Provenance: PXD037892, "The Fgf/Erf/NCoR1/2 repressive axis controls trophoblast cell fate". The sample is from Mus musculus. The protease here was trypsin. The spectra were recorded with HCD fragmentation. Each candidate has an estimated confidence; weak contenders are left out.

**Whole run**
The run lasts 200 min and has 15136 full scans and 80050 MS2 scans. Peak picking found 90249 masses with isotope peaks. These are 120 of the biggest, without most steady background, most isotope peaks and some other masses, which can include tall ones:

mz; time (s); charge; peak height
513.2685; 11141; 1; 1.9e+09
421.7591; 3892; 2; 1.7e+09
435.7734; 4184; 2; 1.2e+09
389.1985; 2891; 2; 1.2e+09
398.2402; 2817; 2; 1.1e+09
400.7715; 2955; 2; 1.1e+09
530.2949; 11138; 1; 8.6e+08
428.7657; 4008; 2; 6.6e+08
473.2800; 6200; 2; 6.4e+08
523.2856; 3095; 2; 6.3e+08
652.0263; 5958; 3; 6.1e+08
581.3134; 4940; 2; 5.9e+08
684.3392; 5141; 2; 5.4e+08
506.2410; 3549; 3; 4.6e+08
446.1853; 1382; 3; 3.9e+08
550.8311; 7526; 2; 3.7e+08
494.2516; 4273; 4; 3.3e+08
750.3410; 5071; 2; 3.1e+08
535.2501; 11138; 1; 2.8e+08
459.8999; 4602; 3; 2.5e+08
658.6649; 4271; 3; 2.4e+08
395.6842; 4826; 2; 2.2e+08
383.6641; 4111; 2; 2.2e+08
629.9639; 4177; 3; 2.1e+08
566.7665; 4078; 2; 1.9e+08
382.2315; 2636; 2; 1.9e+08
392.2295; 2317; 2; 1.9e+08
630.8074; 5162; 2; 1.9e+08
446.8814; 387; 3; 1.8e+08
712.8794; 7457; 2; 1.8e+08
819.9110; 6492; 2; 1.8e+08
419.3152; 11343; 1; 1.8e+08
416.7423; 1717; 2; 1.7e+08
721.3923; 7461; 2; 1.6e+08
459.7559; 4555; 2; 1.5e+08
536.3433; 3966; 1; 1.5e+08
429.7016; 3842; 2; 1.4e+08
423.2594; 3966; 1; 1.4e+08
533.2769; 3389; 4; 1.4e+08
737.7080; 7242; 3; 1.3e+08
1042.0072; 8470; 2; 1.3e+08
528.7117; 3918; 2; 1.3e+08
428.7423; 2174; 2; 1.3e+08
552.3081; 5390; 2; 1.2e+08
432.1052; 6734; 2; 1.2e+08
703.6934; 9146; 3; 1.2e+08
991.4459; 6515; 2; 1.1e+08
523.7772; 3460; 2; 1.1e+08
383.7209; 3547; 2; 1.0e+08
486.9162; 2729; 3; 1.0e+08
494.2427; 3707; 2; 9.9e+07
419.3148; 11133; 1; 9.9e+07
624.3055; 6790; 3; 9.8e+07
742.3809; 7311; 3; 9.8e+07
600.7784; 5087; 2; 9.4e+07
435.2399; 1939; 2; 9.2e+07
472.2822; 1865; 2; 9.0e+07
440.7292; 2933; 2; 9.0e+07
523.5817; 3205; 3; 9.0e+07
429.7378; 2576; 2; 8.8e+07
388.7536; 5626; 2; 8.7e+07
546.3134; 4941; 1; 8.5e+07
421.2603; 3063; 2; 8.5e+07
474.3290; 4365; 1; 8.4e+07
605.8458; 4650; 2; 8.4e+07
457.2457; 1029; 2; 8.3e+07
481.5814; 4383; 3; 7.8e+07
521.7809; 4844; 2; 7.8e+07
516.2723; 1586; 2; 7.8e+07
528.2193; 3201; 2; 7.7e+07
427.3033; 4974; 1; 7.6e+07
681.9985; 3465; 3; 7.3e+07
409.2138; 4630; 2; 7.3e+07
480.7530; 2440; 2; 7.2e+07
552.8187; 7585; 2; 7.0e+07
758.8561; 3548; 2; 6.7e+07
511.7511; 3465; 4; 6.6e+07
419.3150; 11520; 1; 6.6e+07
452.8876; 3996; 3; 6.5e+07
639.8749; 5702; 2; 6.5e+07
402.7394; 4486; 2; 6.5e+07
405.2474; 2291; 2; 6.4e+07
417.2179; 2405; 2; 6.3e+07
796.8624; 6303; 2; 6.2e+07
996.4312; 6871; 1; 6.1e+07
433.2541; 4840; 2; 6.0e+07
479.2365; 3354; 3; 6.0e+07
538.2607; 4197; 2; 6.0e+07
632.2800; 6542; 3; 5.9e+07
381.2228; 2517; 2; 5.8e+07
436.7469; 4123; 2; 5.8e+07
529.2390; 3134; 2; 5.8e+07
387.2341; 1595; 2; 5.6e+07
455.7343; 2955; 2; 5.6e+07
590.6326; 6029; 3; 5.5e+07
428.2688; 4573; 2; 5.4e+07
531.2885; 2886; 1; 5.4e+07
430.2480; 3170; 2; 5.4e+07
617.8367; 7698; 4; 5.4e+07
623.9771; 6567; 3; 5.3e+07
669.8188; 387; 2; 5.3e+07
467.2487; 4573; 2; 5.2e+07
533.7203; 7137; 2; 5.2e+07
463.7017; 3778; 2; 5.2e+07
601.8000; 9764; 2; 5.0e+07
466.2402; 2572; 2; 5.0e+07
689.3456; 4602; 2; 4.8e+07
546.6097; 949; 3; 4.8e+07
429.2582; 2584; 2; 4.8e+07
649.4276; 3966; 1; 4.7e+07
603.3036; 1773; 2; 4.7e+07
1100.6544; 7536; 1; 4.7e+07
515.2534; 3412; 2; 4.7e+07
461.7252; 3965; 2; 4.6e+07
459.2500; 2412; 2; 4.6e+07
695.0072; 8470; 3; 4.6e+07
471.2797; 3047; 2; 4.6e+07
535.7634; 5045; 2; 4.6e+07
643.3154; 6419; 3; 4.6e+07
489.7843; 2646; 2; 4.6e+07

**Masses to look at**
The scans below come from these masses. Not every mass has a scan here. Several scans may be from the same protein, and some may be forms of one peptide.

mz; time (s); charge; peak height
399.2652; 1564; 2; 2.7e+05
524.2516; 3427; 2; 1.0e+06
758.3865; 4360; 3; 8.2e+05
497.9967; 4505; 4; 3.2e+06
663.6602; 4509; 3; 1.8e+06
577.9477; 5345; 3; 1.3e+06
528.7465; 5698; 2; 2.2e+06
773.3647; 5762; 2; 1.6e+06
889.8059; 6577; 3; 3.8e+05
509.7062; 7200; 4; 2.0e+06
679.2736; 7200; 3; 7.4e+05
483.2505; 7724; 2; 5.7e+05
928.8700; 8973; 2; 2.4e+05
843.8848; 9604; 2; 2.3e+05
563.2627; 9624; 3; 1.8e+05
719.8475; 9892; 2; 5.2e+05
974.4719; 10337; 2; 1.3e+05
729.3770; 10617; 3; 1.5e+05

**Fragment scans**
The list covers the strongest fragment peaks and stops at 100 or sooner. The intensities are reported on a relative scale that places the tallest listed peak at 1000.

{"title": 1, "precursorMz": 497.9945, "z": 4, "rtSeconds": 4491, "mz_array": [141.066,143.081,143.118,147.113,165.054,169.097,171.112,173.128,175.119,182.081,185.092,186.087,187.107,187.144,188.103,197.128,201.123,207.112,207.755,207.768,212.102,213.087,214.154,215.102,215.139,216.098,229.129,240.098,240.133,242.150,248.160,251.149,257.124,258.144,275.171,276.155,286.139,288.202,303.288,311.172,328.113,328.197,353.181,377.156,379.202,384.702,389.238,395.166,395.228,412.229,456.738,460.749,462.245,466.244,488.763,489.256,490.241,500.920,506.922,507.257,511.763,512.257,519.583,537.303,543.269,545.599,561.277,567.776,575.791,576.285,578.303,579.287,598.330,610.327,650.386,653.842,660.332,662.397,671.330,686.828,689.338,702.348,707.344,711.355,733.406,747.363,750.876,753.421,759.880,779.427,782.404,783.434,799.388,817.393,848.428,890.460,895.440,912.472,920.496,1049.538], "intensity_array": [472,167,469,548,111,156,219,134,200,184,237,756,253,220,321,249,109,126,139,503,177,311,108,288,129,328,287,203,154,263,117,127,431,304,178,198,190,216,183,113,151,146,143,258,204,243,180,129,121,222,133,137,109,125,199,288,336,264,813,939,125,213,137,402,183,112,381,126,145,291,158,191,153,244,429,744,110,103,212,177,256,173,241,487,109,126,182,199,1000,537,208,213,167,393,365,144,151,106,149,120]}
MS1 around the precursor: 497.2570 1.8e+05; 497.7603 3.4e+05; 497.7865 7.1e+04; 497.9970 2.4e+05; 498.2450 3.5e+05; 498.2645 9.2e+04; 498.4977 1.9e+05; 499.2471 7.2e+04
Labelled peaks:
y1 +K	147.11
y2 +E	276.16
y3 +L	389.24
y7	783.43
y8 +H	920.50
y8^2	460.75
y9 +E	1049.54
y11^2 +GL	610.33
y12^2 +S	653.84
y13^2 +D	711.36
y14^2 +P	759.88
y14^3	506.92
y15^2 +D	817.39
b3 +GGA	186.09
b4 +A	257.12
y2-18	258.14
y13-18^2	702.35
y14-18^2	750.88
a4	229.13
int. AAV	242.15
int. AVD	286.14
int. DPD	328.11
y14^3 13C	507.26
First choice: GGAAVDPDSGLEHSAHVLEK
Confidence: near certain, 99%
Alternative assignments: none found

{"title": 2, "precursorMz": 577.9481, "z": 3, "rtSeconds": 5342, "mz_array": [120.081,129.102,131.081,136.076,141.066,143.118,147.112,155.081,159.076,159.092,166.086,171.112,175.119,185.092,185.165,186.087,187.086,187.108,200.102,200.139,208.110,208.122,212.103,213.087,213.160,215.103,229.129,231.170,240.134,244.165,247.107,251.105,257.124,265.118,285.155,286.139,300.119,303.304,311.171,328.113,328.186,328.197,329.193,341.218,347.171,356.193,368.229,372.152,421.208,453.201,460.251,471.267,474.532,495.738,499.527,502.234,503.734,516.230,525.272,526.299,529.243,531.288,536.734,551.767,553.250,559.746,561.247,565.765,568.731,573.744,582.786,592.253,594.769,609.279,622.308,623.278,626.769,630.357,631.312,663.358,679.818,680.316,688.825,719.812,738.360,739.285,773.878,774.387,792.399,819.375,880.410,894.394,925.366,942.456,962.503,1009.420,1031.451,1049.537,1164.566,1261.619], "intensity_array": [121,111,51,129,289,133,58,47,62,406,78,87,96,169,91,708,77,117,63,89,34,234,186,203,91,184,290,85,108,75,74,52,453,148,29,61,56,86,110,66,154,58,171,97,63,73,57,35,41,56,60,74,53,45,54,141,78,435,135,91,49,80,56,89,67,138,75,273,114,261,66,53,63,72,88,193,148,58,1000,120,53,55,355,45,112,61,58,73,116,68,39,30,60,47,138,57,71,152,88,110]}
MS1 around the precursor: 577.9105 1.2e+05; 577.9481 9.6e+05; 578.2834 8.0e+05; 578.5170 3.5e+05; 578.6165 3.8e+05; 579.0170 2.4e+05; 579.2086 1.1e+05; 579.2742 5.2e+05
Relative to scan 1, the neutral mass is about 257.13 Da lighter. Recurring here: that scan's b3 and b4. Moved by the same mass, divided by the ion's charge: that scan's y7 to 526.30 (y5 here), y8 to 663.36 (y6 here), y9 to 792.40 (y7 here), y12^2 to 525.27 (y10^2 here), y13^2 to 582.79 (y11^2 here).
Labelled peaks:
y2 +VL	231.17
y3 +H	368.23
y5 +SA	526.30
y6 +H	663.36
y7 +E	792.40
y9 +GL	962.50
y10 +S	1049.54
y10^2	525.27
y11 +D	1164.57
y11^2	582.79
y12 +P	1261.62
y12^2	631.31
y13^2 +D	688.83
y14^2 +V	738.36
y15^2 +A	773.88
b3 +GGA	186.09
b4 +A	257.12
b5 +V	356.19
y2-18	213.16
y7-18	774.39
y12-18^2	622.31
y13-18^2	679.82
b13-18^2	594.77
a4	229.13
a5	328.20
int. GAA	200.10
int. AVD	286.14
int. PDS	300.12
int. DPD	328.11
y13-18^2 13C	680.32
First choice: GGAAVDPDSGLEHSAHVL
Confidence: near certain, 99%
Alternative assignments: none found

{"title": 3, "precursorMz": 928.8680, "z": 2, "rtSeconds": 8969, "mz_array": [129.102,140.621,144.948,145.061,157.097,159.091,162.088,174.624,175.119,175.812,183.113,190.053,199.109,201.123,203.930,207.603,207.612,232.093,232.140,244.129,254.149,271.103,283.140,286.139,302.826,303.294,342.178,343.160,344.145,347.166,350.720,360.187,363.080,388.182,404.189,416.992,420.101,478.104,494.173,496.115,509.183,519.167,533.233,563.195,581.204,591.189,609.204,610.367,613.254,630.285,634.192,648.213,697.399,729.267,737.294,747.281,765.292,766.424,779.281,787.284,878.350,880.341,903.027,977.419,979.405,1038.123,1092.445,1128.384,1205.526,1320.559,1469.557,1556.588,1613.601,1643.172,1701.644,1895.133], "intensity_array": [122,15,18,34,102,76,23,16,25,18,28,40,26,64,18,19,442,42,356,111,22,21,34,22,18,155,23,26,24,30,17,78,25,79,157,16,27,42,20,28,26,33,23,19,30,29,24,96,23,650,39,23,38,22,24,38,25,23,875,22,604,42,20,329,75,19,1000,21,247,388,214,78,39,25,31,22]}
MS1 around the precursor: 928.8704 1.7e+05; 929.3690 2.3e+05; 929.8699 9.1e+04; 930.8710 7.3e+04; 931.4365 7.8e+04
Labelled peaks:
y1 +R	175.12
y2 +G	232.14
y3 +D	347.17
y4 +G	404.19
y5 +E	533.23
y6 +P	630.29
y7 +C[+45.9877]	779.28
y8 +V	878.35
y9 +V	977.42
y10 +D	1092.45
y11 +I	1205.53
y12 +N[+0.9840]	1320.56
y13 +C[+45.9877]	1469.56
y14 +S	1556.59
y15 +G	1613.60
b2 +GV	157.10
b3 +S	244.13
b5 +GS	388.18
b8 +C[+45.9877]N[+0.9840]I	765.29
y6-17	613.25
b4-18	283.14
b6-18	519.17
b7-18	634.19
b8-18	747.28
a2	129.10
a5	360.19
a8	737.29
int. SG	145.06
int. SGS	232.09
int. N[+0.9840]ID	344.15
First choice: GVSGSC[+45.9877]N[+0.9840]IDVVC[+45.9877]PEGDGR
Confidence: near certain, 99%
Alternative assignments: none found

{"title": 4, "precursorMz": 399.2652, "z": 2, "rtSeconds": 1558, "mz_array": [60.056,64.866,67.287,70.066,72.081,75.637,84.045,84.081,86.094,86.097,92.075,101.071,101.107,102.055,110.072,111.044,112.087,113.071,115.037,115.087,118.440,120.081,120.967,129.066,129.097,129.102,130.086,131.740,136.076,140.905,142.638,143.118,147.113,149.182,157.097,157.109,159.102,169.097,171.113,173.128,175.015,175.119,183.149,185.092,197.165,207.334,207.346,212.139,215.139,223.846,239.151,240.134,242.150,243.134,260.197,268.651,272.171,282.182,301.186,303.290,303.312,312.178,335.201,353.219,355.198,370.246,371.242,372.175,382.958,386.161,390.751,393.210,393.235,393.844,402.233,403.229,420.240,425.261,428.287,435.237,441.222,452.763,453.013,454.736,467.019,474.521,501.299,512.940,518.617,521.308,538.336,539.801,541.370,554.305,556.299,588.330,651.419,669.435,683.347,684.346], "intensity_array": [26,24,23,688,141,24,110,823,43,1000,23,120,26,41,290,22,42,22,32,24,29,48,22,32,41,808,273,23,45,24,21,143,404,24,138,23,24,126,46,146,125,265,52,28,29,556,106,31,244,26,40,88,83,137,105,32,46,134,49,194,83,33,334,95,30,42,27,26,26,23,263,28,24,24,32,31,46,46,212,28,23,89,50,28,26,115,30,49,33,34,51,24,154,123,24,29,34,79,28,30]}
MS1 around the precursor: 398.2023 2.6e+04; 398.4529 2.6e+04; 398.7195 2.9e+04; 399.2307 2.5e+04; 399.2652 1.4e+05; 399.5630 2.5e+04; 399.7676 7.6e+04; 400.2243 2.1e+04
Labelled peaks:
y1 +K	147.11
y2 +I	260.20
y4 +PA	428.29
y5 +L	541.37
y6 +Q	669.44
b3 +KQL	370.25
b5 +PA	538.34
b6 +I	651.42
y1-18	129.10
y1-17	130.09
b2-18	239.15
b2-17	240.13
b3-17	353.22
b5-17	521.31
a1	101.11
precursor-17^2	390.75
int. LPA	282.18
Imm-P	70.07
Imm-Q-17	84.05
Imm-K-17	84.08
Imm-L/I	86.10
Imm-Q	101.07
First choice: KQLPAIK
Confidence: very likely, 95%
Alternative assignments: none found

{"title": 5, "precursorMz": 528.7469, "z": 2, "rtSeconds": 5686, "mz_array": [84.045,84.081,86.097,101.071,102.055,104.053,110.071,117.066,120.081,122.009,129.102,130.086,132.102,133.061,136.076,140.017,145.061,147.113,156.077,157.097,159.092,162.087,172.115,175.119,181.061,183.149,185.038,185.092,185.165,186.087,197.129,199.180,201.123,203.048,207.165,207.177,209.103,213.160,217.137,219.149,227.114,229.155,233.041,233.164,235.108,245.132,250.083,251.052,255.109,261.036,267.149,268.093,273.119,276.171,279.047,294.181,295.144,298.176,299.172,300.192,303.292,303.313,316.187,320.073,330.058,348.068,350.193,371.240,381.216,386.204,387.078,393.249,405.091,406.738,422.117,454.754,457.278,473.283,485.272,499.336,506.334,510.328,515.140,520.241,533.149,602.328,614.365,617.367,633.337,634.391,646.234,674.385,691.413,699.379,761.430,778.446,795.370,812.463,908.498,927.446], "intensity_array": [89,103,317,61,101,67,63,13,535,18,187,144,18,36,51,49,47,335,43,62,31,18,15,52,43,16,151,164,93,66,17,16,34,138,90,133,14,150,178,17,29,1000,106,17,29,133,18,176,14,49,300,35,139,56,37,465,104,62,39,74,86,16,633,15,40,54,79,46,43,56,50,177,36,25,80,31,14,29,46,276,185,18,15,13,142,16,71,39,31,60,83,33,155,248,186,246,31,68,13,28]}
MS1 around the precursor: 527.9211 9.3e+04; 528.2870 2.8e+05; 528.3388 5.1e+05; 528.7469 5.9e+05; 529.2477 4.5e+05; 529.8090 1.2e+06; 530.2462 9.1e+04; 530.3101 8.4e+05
Labelled peaks:
y1 +K	147.11
y2 +F	294.18
y3 +V	393.25
y4 +L	506.33
y5 +Q	634.39
y6 +G	691.41
y7 +S	778.45
y8 +C[+45.9877]	927.45
b2 +EC[+45.9877]	279.05
y1-18	129.10
y1-17	130.09
y2-18	276.17
y5-17	617.37
y6-17	674.39
y7-17^2	381.22
b2-18	261.04
b3-18	348.07
b4-18	405.09
b5-18	533.15
b6-18	646.23
a1	102.06
a2	251.05
int. SGQ-18	255.11
int. SGQ	273.12
int. GQL	299.17
int. SGQL	386.20
int. C[+45.9877]SGQ	422.12
Imm-E-18	84.05
Imm-K-17	84.08
Imm-L/I	86.10
Imm-Q	101.07
Imm-F	120.08
First choice: EC[+45.9877]SGQLVFK
Confidence: near certain, 99%
Alternative assignments: none found

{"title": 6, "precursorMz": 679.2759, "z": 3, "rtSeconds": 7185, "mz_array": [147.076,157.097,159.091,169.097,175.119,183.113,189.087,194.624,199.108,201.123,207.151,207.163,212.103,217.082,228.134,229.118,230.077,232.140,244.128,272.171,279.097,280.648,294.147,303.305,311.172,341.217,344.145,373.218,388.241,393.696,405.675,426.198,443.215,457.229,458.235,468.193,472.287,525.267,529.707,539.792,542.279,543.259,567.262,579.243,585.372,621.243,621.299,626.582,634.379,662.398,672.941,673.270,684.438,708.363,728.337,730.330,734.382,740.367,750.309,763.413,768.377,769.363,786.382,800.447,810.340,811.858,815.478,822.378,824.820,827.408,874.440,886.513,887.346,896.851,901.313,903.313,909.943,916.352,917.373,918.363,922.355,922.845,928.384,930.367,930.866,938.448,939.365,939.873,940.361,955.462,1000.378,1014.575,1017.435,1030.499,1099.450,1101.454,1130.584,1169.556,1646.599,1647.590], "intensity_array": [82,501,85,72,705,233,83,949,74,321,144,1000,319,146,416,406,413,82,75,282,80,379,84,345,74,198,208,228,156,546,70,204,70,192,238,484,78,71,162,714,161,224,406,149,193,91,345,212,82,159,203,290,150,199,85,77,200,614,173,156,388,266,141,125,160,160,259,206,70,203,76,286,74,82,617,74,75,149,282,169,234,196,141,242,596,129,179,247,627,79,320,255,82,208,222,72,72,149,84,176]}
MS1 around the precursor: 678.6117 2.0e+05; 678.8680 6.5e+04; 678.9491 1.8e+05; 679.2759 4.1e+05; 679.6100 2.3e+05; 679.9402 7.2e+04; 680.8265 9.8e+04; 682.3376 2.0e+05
Relative to scan 3, the neutral mass is about 179.08 Da heavier. Shared peaks include that scan's b2, b3 and y1.
Labelled peaks:
y1 +R	175.12
y3 +GR	388.24
y3^2	194.62
y5^2 +GD	280.65
y7 +PE	786.38
y7^2	393.70
y8^2 +C[+45.9877]	468.19
y10^2 +VV	567.26
y14^2	824.82
y16^2 +GS	896.85
y17^2 +S	940.36
b2 +GV	157.10
b3 +S	244.13
y5-18	542.28
y5-17	543.26
y7-18	768.38
y7-17	769.36
y8-18	917.37
y8-17	918.36
precursor-18^3	673.27
int. GDG	230.08
First choice: GVSGSC[+45.9877]NIDVVC[+45.9877]PEGDGRR with an aluminium ion in place of three protons (+23.958 Da); the site is not settled
Confidence: very likely, 90%
Alternative assignments: none found

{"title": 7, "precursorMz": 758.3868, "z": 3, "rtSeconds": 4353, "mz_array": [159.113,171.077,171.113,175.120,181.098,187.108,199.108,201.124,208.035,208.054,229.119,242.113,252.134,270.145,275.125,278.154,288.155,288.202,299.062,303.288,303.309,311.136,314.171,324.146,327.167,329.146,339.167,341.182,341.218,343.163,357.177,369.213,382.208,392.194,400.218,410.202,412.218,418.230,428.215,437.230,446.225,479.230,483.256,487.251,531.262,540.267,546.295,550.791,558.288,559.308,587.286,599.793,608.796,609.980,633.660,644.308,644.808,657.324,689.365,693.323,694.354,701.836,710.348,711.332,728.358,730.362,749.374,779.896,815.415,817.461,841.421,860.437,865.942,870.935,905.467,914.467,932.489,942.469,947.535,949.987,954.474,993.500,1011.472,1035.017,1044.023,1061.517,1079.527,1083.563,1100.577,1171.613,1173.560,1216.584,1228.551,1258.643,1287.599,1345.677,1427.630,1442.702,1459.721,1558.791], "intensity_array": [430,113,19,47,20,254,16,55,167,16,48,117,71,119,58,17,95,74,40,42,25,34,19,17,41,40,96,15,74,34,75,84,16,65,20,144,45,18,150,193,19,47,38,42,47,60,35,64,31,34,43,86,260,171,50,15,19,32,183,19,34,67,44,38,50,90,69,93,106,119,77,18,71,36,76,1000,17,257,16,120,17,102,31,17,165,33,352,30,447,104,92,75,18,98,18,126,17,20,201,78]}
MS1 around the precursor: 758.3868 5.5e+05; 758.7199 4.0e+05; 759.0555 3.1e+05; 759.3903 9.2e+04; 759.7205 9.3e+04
Labelled peaks:
y2 +MK	278.15
y3 +N	392.19
y4 +S	479.23
y6 +PL	689.37
y7 +K	817.46
y8 +D	932.49
y10 +PA	1100.58
y10^2	550.79
y11 +A	1171.61
y12 +S	1258.64
y13 +S	1345.68
y14 +N	1459.72
y14^2	730.36
y15 +V	1558.79
y15^2	779.90
y16^2 +A	815.42
y17^2 +T	865.94
y18^2 +P	914.47
y19^2 +A	949.99
y20^2 +S	993.50
y21^2 +T	1044.02
b2 +SV	187.11
b3 +T	288.16
b5 +SA	446.23
b18^2	841.42
y14-17	1442.70
y18-18^2	905.47
y21-18^2	1035.02
b3-18	270.15
b4-18	357.18
b5-18	428.22
a2	159.11
a5	418.23
int. AV	171.11
int. PT-18	181.10
int. PT	199.11
int. VT	201.12
int. SAPA	327.17
int. DKP	341.18
int. SSAP	343.16
int. PTAV	369.21
int. PADK	412.22
int. PTAVN	483.26
First choice: SVTSAPTAVNSSAPADKPLSNMK
Confidence: near certain, 99%
Alternative assignments: none found

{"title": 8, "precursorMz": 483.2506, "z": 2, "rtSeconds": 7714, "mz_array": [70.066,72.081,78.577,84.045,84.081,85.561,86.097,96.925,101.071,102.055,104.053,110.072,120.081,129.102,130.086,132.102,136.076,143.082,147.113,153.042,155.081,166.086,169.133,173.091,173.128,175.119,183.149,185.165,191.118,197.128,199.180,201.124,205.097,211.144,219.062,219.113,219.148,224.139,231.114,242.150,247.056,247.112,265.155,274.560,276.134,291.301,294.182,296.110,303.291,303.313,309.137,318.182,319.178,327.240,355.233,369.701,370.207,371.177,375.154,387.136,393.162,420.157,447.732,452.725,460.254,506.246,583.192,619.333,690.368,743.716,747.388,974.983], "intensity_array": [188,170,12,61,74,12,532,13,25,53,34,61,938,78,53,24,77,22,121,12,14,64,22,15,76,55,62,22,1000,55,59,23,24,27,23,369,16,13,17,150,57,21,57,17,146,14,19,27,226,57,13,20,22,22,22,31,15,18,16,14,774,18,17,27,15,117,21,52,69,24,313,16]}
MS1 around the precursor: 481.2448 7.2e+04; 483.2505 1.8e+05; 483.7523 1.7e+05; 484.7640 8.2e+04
Labelled peaks:
y1 +K	147.11
y2 +C[+45.9877]	296.11
y3 +P	393.16
y4 +L	506.25
y5 +L	619.33
y6 +A	690.37
y7 +G	747.39
y8^2 +F	447.73
b2 +AF	219.11
b3 +G	276.13
b5 +AL	460.25
y1-18	129.10
y1-17	130.09
y3-18	375.15
a2	191.12
int. LP-28	183.15
int. FG	205.10
int. LP	211.14
int. PC[+45.9877]-28	219.06
int. GAL	242.15
int. PC[+45.9877]	247.06
int. GALL	355.23
Imm-P	70.07
Imm-K-17	84.08
Imm-L/I	86.10
Imm-F	120.08
First choice: AFGALLPC[+45.9877]K
Confidence: near certain, 99%
Alternative assignments: none found

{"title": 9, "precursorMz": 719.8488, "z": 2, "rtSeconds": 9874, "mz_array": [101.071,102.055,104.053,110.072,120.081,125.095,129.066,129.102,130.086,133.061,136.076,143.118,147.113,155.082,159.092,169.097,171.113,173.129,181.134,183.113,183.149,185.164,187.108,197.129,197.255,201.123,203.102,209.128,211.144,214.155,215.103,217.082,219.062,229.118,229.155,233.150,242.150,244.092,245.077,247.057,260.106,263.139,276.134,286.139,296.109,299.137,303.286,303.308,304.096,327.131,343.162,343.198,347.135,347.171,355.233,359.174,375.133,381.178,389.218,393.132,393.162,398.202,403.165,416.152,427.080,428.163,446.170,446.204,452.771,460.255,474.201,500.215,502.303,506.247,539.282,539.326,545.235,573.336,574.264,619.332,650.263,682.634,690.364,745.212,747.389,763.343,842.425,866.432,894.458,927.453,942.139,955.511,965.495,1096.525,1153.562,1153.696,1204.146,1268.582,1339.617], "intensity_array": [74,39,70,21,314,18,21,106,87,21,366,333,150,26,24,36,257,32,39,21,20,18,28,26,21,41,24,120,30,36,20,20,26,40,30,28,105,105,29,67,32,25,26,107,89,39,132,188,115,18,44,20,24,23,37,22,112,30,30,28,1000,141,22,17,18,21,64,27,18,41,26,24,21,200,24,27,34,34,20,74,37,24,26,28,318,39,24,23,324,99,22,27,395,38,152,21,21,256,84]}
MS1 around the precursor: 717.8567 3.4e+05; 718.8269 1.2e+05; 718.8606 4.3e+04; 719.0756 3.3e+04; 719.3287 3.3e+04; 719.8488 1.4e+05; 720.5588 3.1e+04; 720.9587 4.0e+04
Against scan 8, the neutral mass is about 473.20 Da heavier. Recurring here: that scan's y1, y2, y3, y4, y5, y6 and y7.
Labelled peaks:
y1 +K	147.11
y2 +C[+45.9877]	296.11
y3 +P	393.16
y4 +L	506.25
y5 +L	619.33
y6 +A	690.36
y7 +G	747.39
y8 +F	894.46
y9 +A	965.50
y10 +M	1096.53
y11 +G	1153.56
y12 +D	1268.58
y13 +A	1339.62
b2 +VA	171.11
b3 +D	286.14
b4 +G	343.16
b5 +M	474.20
b6 +A	545.24
y1-18	129.10
y1-17	130.09
a2	143.12
a5	446.20
int. GA-28	101.07
int. GA	129.07
int. LP-28	183.15
int. LP	211.14
int. PC[+45.9877]-28	219.06
int. GAL	242.15
int. ADG	244.09
int. PC[+45.9877]	247.06
int. GMA	260.11
int. AFG	276.13
int. DGM	304.10
int. AFGA	347.17
int. GALL	355.23
int. ADGM	375.13
int. FGAL	389.22
Imm-M	104.05
Imm-F	120.08
First choice: VADGMAFGALLPC[+45.9877]K
Confidence: near certain, 99%
Alternative assignments: none found

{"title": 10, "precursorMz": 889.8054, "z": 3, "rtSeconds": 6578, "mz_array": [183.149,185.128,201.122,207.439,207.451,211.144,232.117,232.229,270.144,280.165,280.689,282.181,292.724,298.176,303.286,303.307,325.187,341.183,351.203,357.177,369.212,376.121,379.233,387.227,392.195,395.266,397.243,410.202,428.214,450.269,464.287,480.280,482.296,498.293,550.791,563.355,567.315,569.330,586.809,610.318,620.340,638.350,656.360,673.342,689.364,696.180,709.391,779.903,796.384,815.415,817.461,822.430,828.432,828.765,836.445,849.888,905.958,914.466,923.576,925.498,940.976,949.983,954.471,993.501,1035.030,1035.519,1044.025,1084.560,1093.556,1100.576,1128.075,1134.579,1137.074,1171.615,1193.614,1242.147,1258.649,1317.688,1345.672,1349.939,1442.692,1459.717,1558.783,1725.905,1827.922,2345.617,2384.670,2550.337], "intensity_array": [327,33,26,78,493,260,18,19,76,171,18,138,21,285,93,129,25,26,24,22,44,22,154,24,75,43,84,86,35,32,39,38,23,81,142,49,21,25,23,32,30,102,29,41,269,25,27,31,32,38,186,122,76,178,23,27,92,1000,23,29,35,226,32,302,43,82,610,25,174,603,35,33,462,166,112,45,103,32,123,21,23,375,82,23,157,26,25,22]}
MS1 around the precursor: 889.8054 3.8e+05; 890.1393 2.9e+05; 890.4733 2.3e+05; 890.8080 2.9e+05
Relative to scan 7, the neutral mass is about 394.26 Da heavier. Recurring here: that scan's y14, y15, y15^2, y16^2, y18^2, y19^2, y20^2 and y21^2.
Labelled peaks:
y3 +NMK	392.20
y6 +PLS	689.36
y7 +K	817.46
y10 +PAD	1100.58
y10^2	550.79
y11 +A	1171.62
y12 +S	1258.65
y13 +S	1345.67
y13^2	673.34
y14 +N	1459.72
y15 +V	1558.78
y15^2	779.90
y16^2 +A	815.42
y18 +PT	1827.92
y18^2	914.47
y19^2 +A	949.98
y20^2 +S	993.50
y21^2 +T	1044.03
y22^2 +V	1093.56
y23^2 +S	1137.07
y24^2 +L	1193.61
y25^2 +P	1242.15
y25^3	828.43
b2 +AL	185.13
b3 +P	282.18
b4 +L	395.27
b5 +S	482.30
y14-17	1442.69
y18-17^2	905.96
y19-18^2	940.98
y21-17^2	1035.52
y22-18^2	1084.56
y23-18^2	1128.08
b5-18	464.29
b6-18	563.36
int. LP-28	183.15
int. LS	201.12
int. LP	211.14
int. APT	270.14
int. PLS-18	280.17
int. PLS	298.18
int. DKP	341.18
int. TSAP	357.18
int. PTAV	369.21
int. PLSV	397.24
int. PLSVT	498.29
y25^3 13C	828.77
First choice: ALPLSVTSAPTAVNSSAPADKPLSNMK
Confidence: near certain, 99%
Alternative assignments: none found

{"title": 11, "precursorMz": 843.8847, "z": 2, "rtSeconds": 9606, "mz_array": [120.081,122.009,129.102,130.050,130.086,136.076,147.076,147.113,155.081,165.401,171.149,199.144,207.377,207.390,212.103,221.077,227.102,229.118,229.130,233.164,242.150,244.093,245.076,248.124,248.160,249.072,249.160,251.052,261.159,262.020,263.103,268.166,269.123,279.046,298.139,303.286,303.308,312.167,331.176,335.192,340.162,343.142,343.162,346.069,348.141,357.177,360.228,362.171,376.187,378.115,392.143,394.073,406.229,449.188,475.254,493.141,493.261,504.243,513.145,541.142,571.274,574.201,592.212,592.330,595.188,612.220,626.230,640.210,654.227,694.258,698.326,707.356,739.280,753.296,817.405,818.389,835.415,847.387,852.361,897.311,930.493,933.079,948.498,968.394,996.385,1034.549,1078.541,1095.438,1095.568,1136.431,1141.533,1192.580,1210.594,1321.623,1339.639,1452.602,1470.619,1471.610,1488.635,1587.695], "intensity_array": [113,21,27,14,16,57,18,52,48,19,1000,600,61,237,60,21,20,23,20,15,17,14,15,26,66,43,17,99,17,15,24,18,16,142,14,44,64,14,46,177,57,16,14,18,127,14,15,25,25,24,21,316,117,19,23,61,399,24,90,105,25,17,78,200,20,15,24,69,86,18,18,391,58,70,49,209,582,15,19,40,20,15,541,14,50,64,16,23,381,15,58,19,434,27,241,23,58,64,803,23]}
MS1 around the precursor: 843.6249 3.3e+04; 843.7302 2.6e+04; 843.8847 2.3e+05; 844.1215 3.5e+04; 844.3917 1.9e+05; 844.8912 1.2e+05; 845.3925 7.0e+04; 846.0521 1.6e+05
Labelled peaks:
y1 +K	147.11
y2 +T	248.16
y3 +S	335.19
y4 +A	406.23
y5 +S	493.26
y6 +V	592.33
y7 +D	707.36
y8 +Q	835.42
y9 +L	948.50
y10 +F	1095.57
y11 +D	1210.59
y12 +E	1339.64
y13 +C[+45.9877]	1488.64
y14 +V	1587.70
b2 +VV	199.14
b3 +C[+45.9877]	348.14
b5 +ED	592.21
b6 +F	739.28
b7 +L	852.36
b9 +QD	1095.44
y1-18	129.10
y1-17	130.09
y5-18	475.25
y8-18	817.41
y8-17	818.39
y9-18	930.49
y10-17	1078.54
y11-18	1192.58
y12-18	1321.62
y13-18	1470.62
y13-17	1471.61
b5-18	574.20
a2	171.15
int. VC[+45.9877]-28	221.08
int. FL-28	233.16
int. LQ	242.15
int. QD	244.09
int. ED	245.08
int. VC[+45.9877]	249.07
int. C[+45.9877]E-28	251.05
int. FL	261.16
int. DF	263.10
int. C[+45.9877]E	279.05
int. QDV	343.16
int. LQD	357.18
int. DFL	376.19
int. VC[+45.9877]E	378.12
int. EDF	392.14
int. C[+45.9877]ED	394.07
int. VC[+45.9877]ED	493.14
int. DFLQ	504.24
int. C[+45.9877]EDF	541.14
Imm-F	120.08
First choice: VVC[+45.9877]EDFLQDVSASTK
Confidence: near certain, 99%
Alternative assignments: none found

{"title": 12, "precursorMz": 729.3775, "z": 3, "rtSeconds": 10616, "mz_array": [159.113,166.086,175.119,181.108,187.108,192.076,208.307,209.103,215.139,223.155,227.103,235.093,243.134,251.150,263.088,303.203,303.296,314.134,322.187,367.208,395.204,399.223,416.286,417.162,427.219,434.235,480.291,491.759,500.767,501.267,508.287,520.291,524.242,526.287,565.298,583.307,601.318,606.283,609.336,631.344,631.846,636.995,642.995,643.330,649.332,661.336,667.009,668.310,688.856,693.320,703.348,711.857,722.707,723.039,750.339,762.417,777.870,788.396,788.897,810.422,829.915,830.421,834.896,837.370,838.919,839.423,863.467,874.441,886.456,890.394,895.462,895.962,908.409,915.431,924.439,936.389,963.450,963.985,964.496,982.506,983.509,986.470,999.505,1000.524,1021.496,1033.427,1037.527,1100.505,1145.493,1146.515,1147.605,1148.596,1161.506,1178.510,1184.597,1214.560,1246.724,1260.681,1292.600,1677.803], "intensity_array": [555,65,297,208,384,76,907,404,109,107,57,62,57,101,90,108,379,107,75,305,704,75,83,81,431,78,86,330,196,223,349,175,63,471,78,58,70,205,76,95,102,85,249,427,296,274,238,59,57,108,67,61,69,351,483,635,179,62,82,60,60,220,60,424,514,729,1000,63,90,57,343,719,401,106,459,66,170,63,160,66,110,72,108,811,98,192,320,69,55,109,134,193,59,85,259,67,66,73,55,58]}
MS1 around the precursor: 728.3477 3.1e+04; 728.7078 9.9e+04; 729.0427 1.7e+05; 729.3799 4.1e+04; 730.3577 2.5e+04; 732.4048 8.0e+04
Labelled peaks: -
First choice: no peptide assigned

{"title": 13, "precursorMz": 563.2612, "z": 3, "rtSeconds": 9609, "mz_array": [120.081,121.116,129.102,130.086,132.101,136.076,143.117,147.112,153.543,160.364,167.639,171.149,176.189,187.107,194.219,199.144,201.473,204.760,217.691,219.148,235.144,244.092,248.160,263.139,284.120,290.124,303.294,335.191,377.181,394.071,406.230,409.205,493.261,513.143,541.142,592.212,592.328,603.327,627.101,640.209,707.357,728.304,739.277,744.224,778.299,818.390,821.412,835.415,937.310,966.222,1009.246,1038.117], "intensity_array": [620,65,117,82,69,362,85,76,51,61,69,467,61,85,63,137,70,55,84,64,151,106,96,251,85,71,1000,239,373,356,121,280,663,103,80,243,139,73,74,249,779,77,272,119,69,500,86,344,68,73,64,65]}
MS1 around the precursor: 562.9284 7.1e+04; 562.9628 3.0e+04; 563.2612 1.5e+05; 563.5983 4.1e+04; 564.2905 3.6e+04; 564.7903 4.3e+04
Labelled peaks:
y1 +K	147.11
y2 +T	248.16
y3 +S	335.19
y4 +A	406.23
y5 +S	493.26
y6 +V	592.33
y7 +D	707.36
y8 +Q	835.42
b2 +VV	199.14
b5 +C[+45.9877]ED	592.21
b6 +F	739.28
y1-18	129.10
y1-17	130.09
y8-17	818.39
y8-18^2	409.21
a2	171.15
int. VS	187.11
int. QD	244.09
int. C[+45.9877]ED	394.07
int. C[+45.9877]EDF	541.14
Imm-F	120.08
First choice: VVC[+45.9877]EDFLQDVSASTK selected as M+1
Confidence: near certain, 99%
Alternative assignments: none found

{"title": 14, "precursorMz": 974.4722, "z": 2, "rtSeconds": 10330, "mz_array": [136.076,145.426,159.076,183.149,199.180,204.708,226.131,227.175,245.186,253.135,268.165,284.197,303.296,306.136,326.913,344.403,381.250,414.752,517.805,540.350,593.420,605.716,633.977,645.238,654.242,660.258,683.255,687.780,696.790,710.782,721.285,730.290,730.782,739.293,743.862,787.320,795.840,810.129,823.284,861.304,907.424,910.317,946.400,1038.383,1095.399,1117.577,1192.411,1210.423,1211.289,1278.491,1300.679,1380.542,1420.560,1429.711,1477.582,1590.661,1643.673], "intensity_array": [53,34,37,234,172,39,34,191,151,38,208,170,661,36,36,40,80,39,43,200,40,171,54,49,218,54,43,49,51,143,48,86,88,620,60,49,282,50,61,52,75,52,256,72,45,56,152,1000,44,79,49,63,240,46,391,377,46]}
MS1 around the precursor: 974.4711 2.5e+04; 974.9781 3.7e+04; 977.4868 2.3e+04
Labelled peaks:
y2 +LL	245.19
b2 +SA	159.08
b7	823.28
b8 +S	910.32
b9 +Q	1038.38
b10 +G	1095.40
b11 +D	1210.42
b11^2	605.72
b12^2 +P	654.24
b13 +I	1420.56
b13^2	710.78
b14 +G	1477.58
b14^2	739.29
b15 +L	1590.66
b15^2	795.84
y2-18	227.18
b11-18	1192.41
b12-18^2	645.24
b14-18^2	730.29
b14-17^2	730.78
b15-17^2	787.32
int. PIG	268.17
int. IGL	284.20
int. PIGL	381.25
Imm-Y	136.08
First choice: SANYC[+45.9877]HTSQGDPIGLILL
Confidence: near certain, 99%
Alternative assignments: none found

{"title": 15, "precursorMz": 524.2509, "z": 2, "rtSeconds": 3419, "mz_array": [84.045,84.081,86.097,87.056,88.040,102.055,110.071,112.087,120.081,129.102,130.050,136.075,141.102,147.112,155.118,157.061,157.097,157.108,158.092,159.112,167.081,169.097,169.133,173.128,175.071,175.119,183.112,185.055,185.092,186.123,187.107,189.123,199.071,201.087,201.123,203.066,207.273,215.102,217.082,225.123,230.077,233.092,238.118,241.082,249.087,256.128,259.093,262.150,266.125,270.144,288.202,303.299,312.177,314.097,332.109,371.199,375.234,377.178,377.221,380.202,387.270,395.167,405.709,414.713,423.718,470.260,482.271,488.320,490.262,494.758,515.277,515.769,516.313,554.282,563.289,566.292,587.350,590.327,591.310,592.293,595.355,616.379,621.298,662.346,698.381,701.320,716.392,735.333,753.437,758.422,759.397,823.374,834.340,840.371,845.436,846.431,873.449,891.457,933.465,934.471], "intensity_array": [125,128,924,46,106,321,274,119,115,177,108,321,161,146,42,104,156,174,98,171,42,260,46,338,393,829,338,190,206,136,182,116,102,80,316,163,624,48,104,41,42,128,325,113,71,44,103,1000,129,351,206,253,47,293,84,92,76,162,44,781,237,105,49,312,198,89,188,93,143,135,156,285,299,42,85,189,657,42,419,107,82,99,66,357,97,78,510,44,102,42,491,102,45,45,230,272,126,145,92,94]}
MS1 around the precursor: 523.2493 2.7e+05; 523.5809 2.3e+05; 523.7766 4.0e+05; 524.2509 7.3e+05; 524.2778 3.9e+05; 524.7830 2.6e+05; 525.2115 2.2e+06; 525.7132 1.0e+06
Labelled peaks:
y1 +R	175.12
y2 +I	288.20
y3 +V	387.27
y4 +E	516.31
y5 +A	587.35
y6 +E	716.39
y7 +E	845.44
b2 +DS	203.07
b3 +E	332.11
y1-18	157.11
y1-17	158.09
y6-18	698.38
b2-18	185.06
b3-18	314.10
a1	88.04
a2	175.07
Imm-E-18	84.05
Imm-L/I	86.10
Imm-E	102.06
Imm-R-17	112.09
First choice: DSEEAEVIR
Confidence: near certain, 99%
Alternative assignments: none found

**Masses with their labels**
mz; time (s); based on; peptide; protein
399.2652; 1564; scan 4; KQLPAIK; Parp1
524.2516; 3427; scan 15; DSEEAEVIR; Parp1
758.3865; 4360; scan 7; SVTSAPTAVNSSAPADKPLSNMK; Parp1
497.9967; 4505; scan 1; GGAAVDPDSGLEHSAHVLEK; Parp1
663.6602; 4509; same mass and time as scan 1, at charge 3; GGAAVDPDSGLEHSAHVLEK; Parp1
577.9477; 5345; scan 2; GGAAVDPDSGLEHSAHVL; Parp1
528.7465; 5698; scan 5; EC[+45.9877]SGQLVFK; Parp1
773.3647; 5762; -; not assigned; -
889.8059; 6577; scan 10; ALPLSVTSAPTAVNSSAPADKPLSNMK; Parp1
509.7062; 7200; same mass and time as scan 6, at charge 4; GVSGSC[+45.9877]NIDVVC[+45.9877]PEGDGRR with an aluminium ion in place of three protons (+23.958 Da); the site is not settled; Protease 1 (P15636) of Achromobacter lyticus, a contaminant
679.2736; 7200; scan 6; GVSGSC[+45.9877]NIDVVC[+45.9877]PEGDGRR with an aluminium ion in place of three protons (+23.958 Da) (unlocalised); Protease 1 (P15636) of Achromobacter lyticus, a contaminant
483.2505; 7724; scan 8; AFGALLPC[+45.9877]K; Parp1
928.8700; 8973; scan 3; GVSGSC[+45.9877]N[+0.9840]IDVVC[+45.9877]PEGDGR; Protease 1 (P15636) of Achromobacter lyticus, a contaminant
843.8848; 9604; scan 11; VVC[+45.9877]EDFLQDVSASTK; Parp1
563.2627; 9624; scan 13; VVC[+45.9877]EDFLQDVSASTK selected as M+1; Parp1
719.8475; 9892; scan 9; VADGMAFGALLPC[+45.9877]K; Parp1
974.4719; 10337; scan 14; SANYC[+45.9877]HTSQGDPIGLILL; Parp1
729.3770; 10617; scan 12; not assigned; -

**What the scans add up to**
- Scans 1, 2, 4, 5, 7, 8, 9, 10, 11, 13, 14 and 15: 11 peptides of Poly [ADP-ribose] polymerase (Parp1, Q921K2). These scans cover residues 197-203, 284-306, 369-395, 454-468, 529-548, 807-815 and 904-921 of its 1014 residues.
- Scans 3 and 6: 2 peptides of Protease 1 (P15636, Achromobacter lyticus), a common contaminant. These scans cover residues 206-224 of its 653 residues.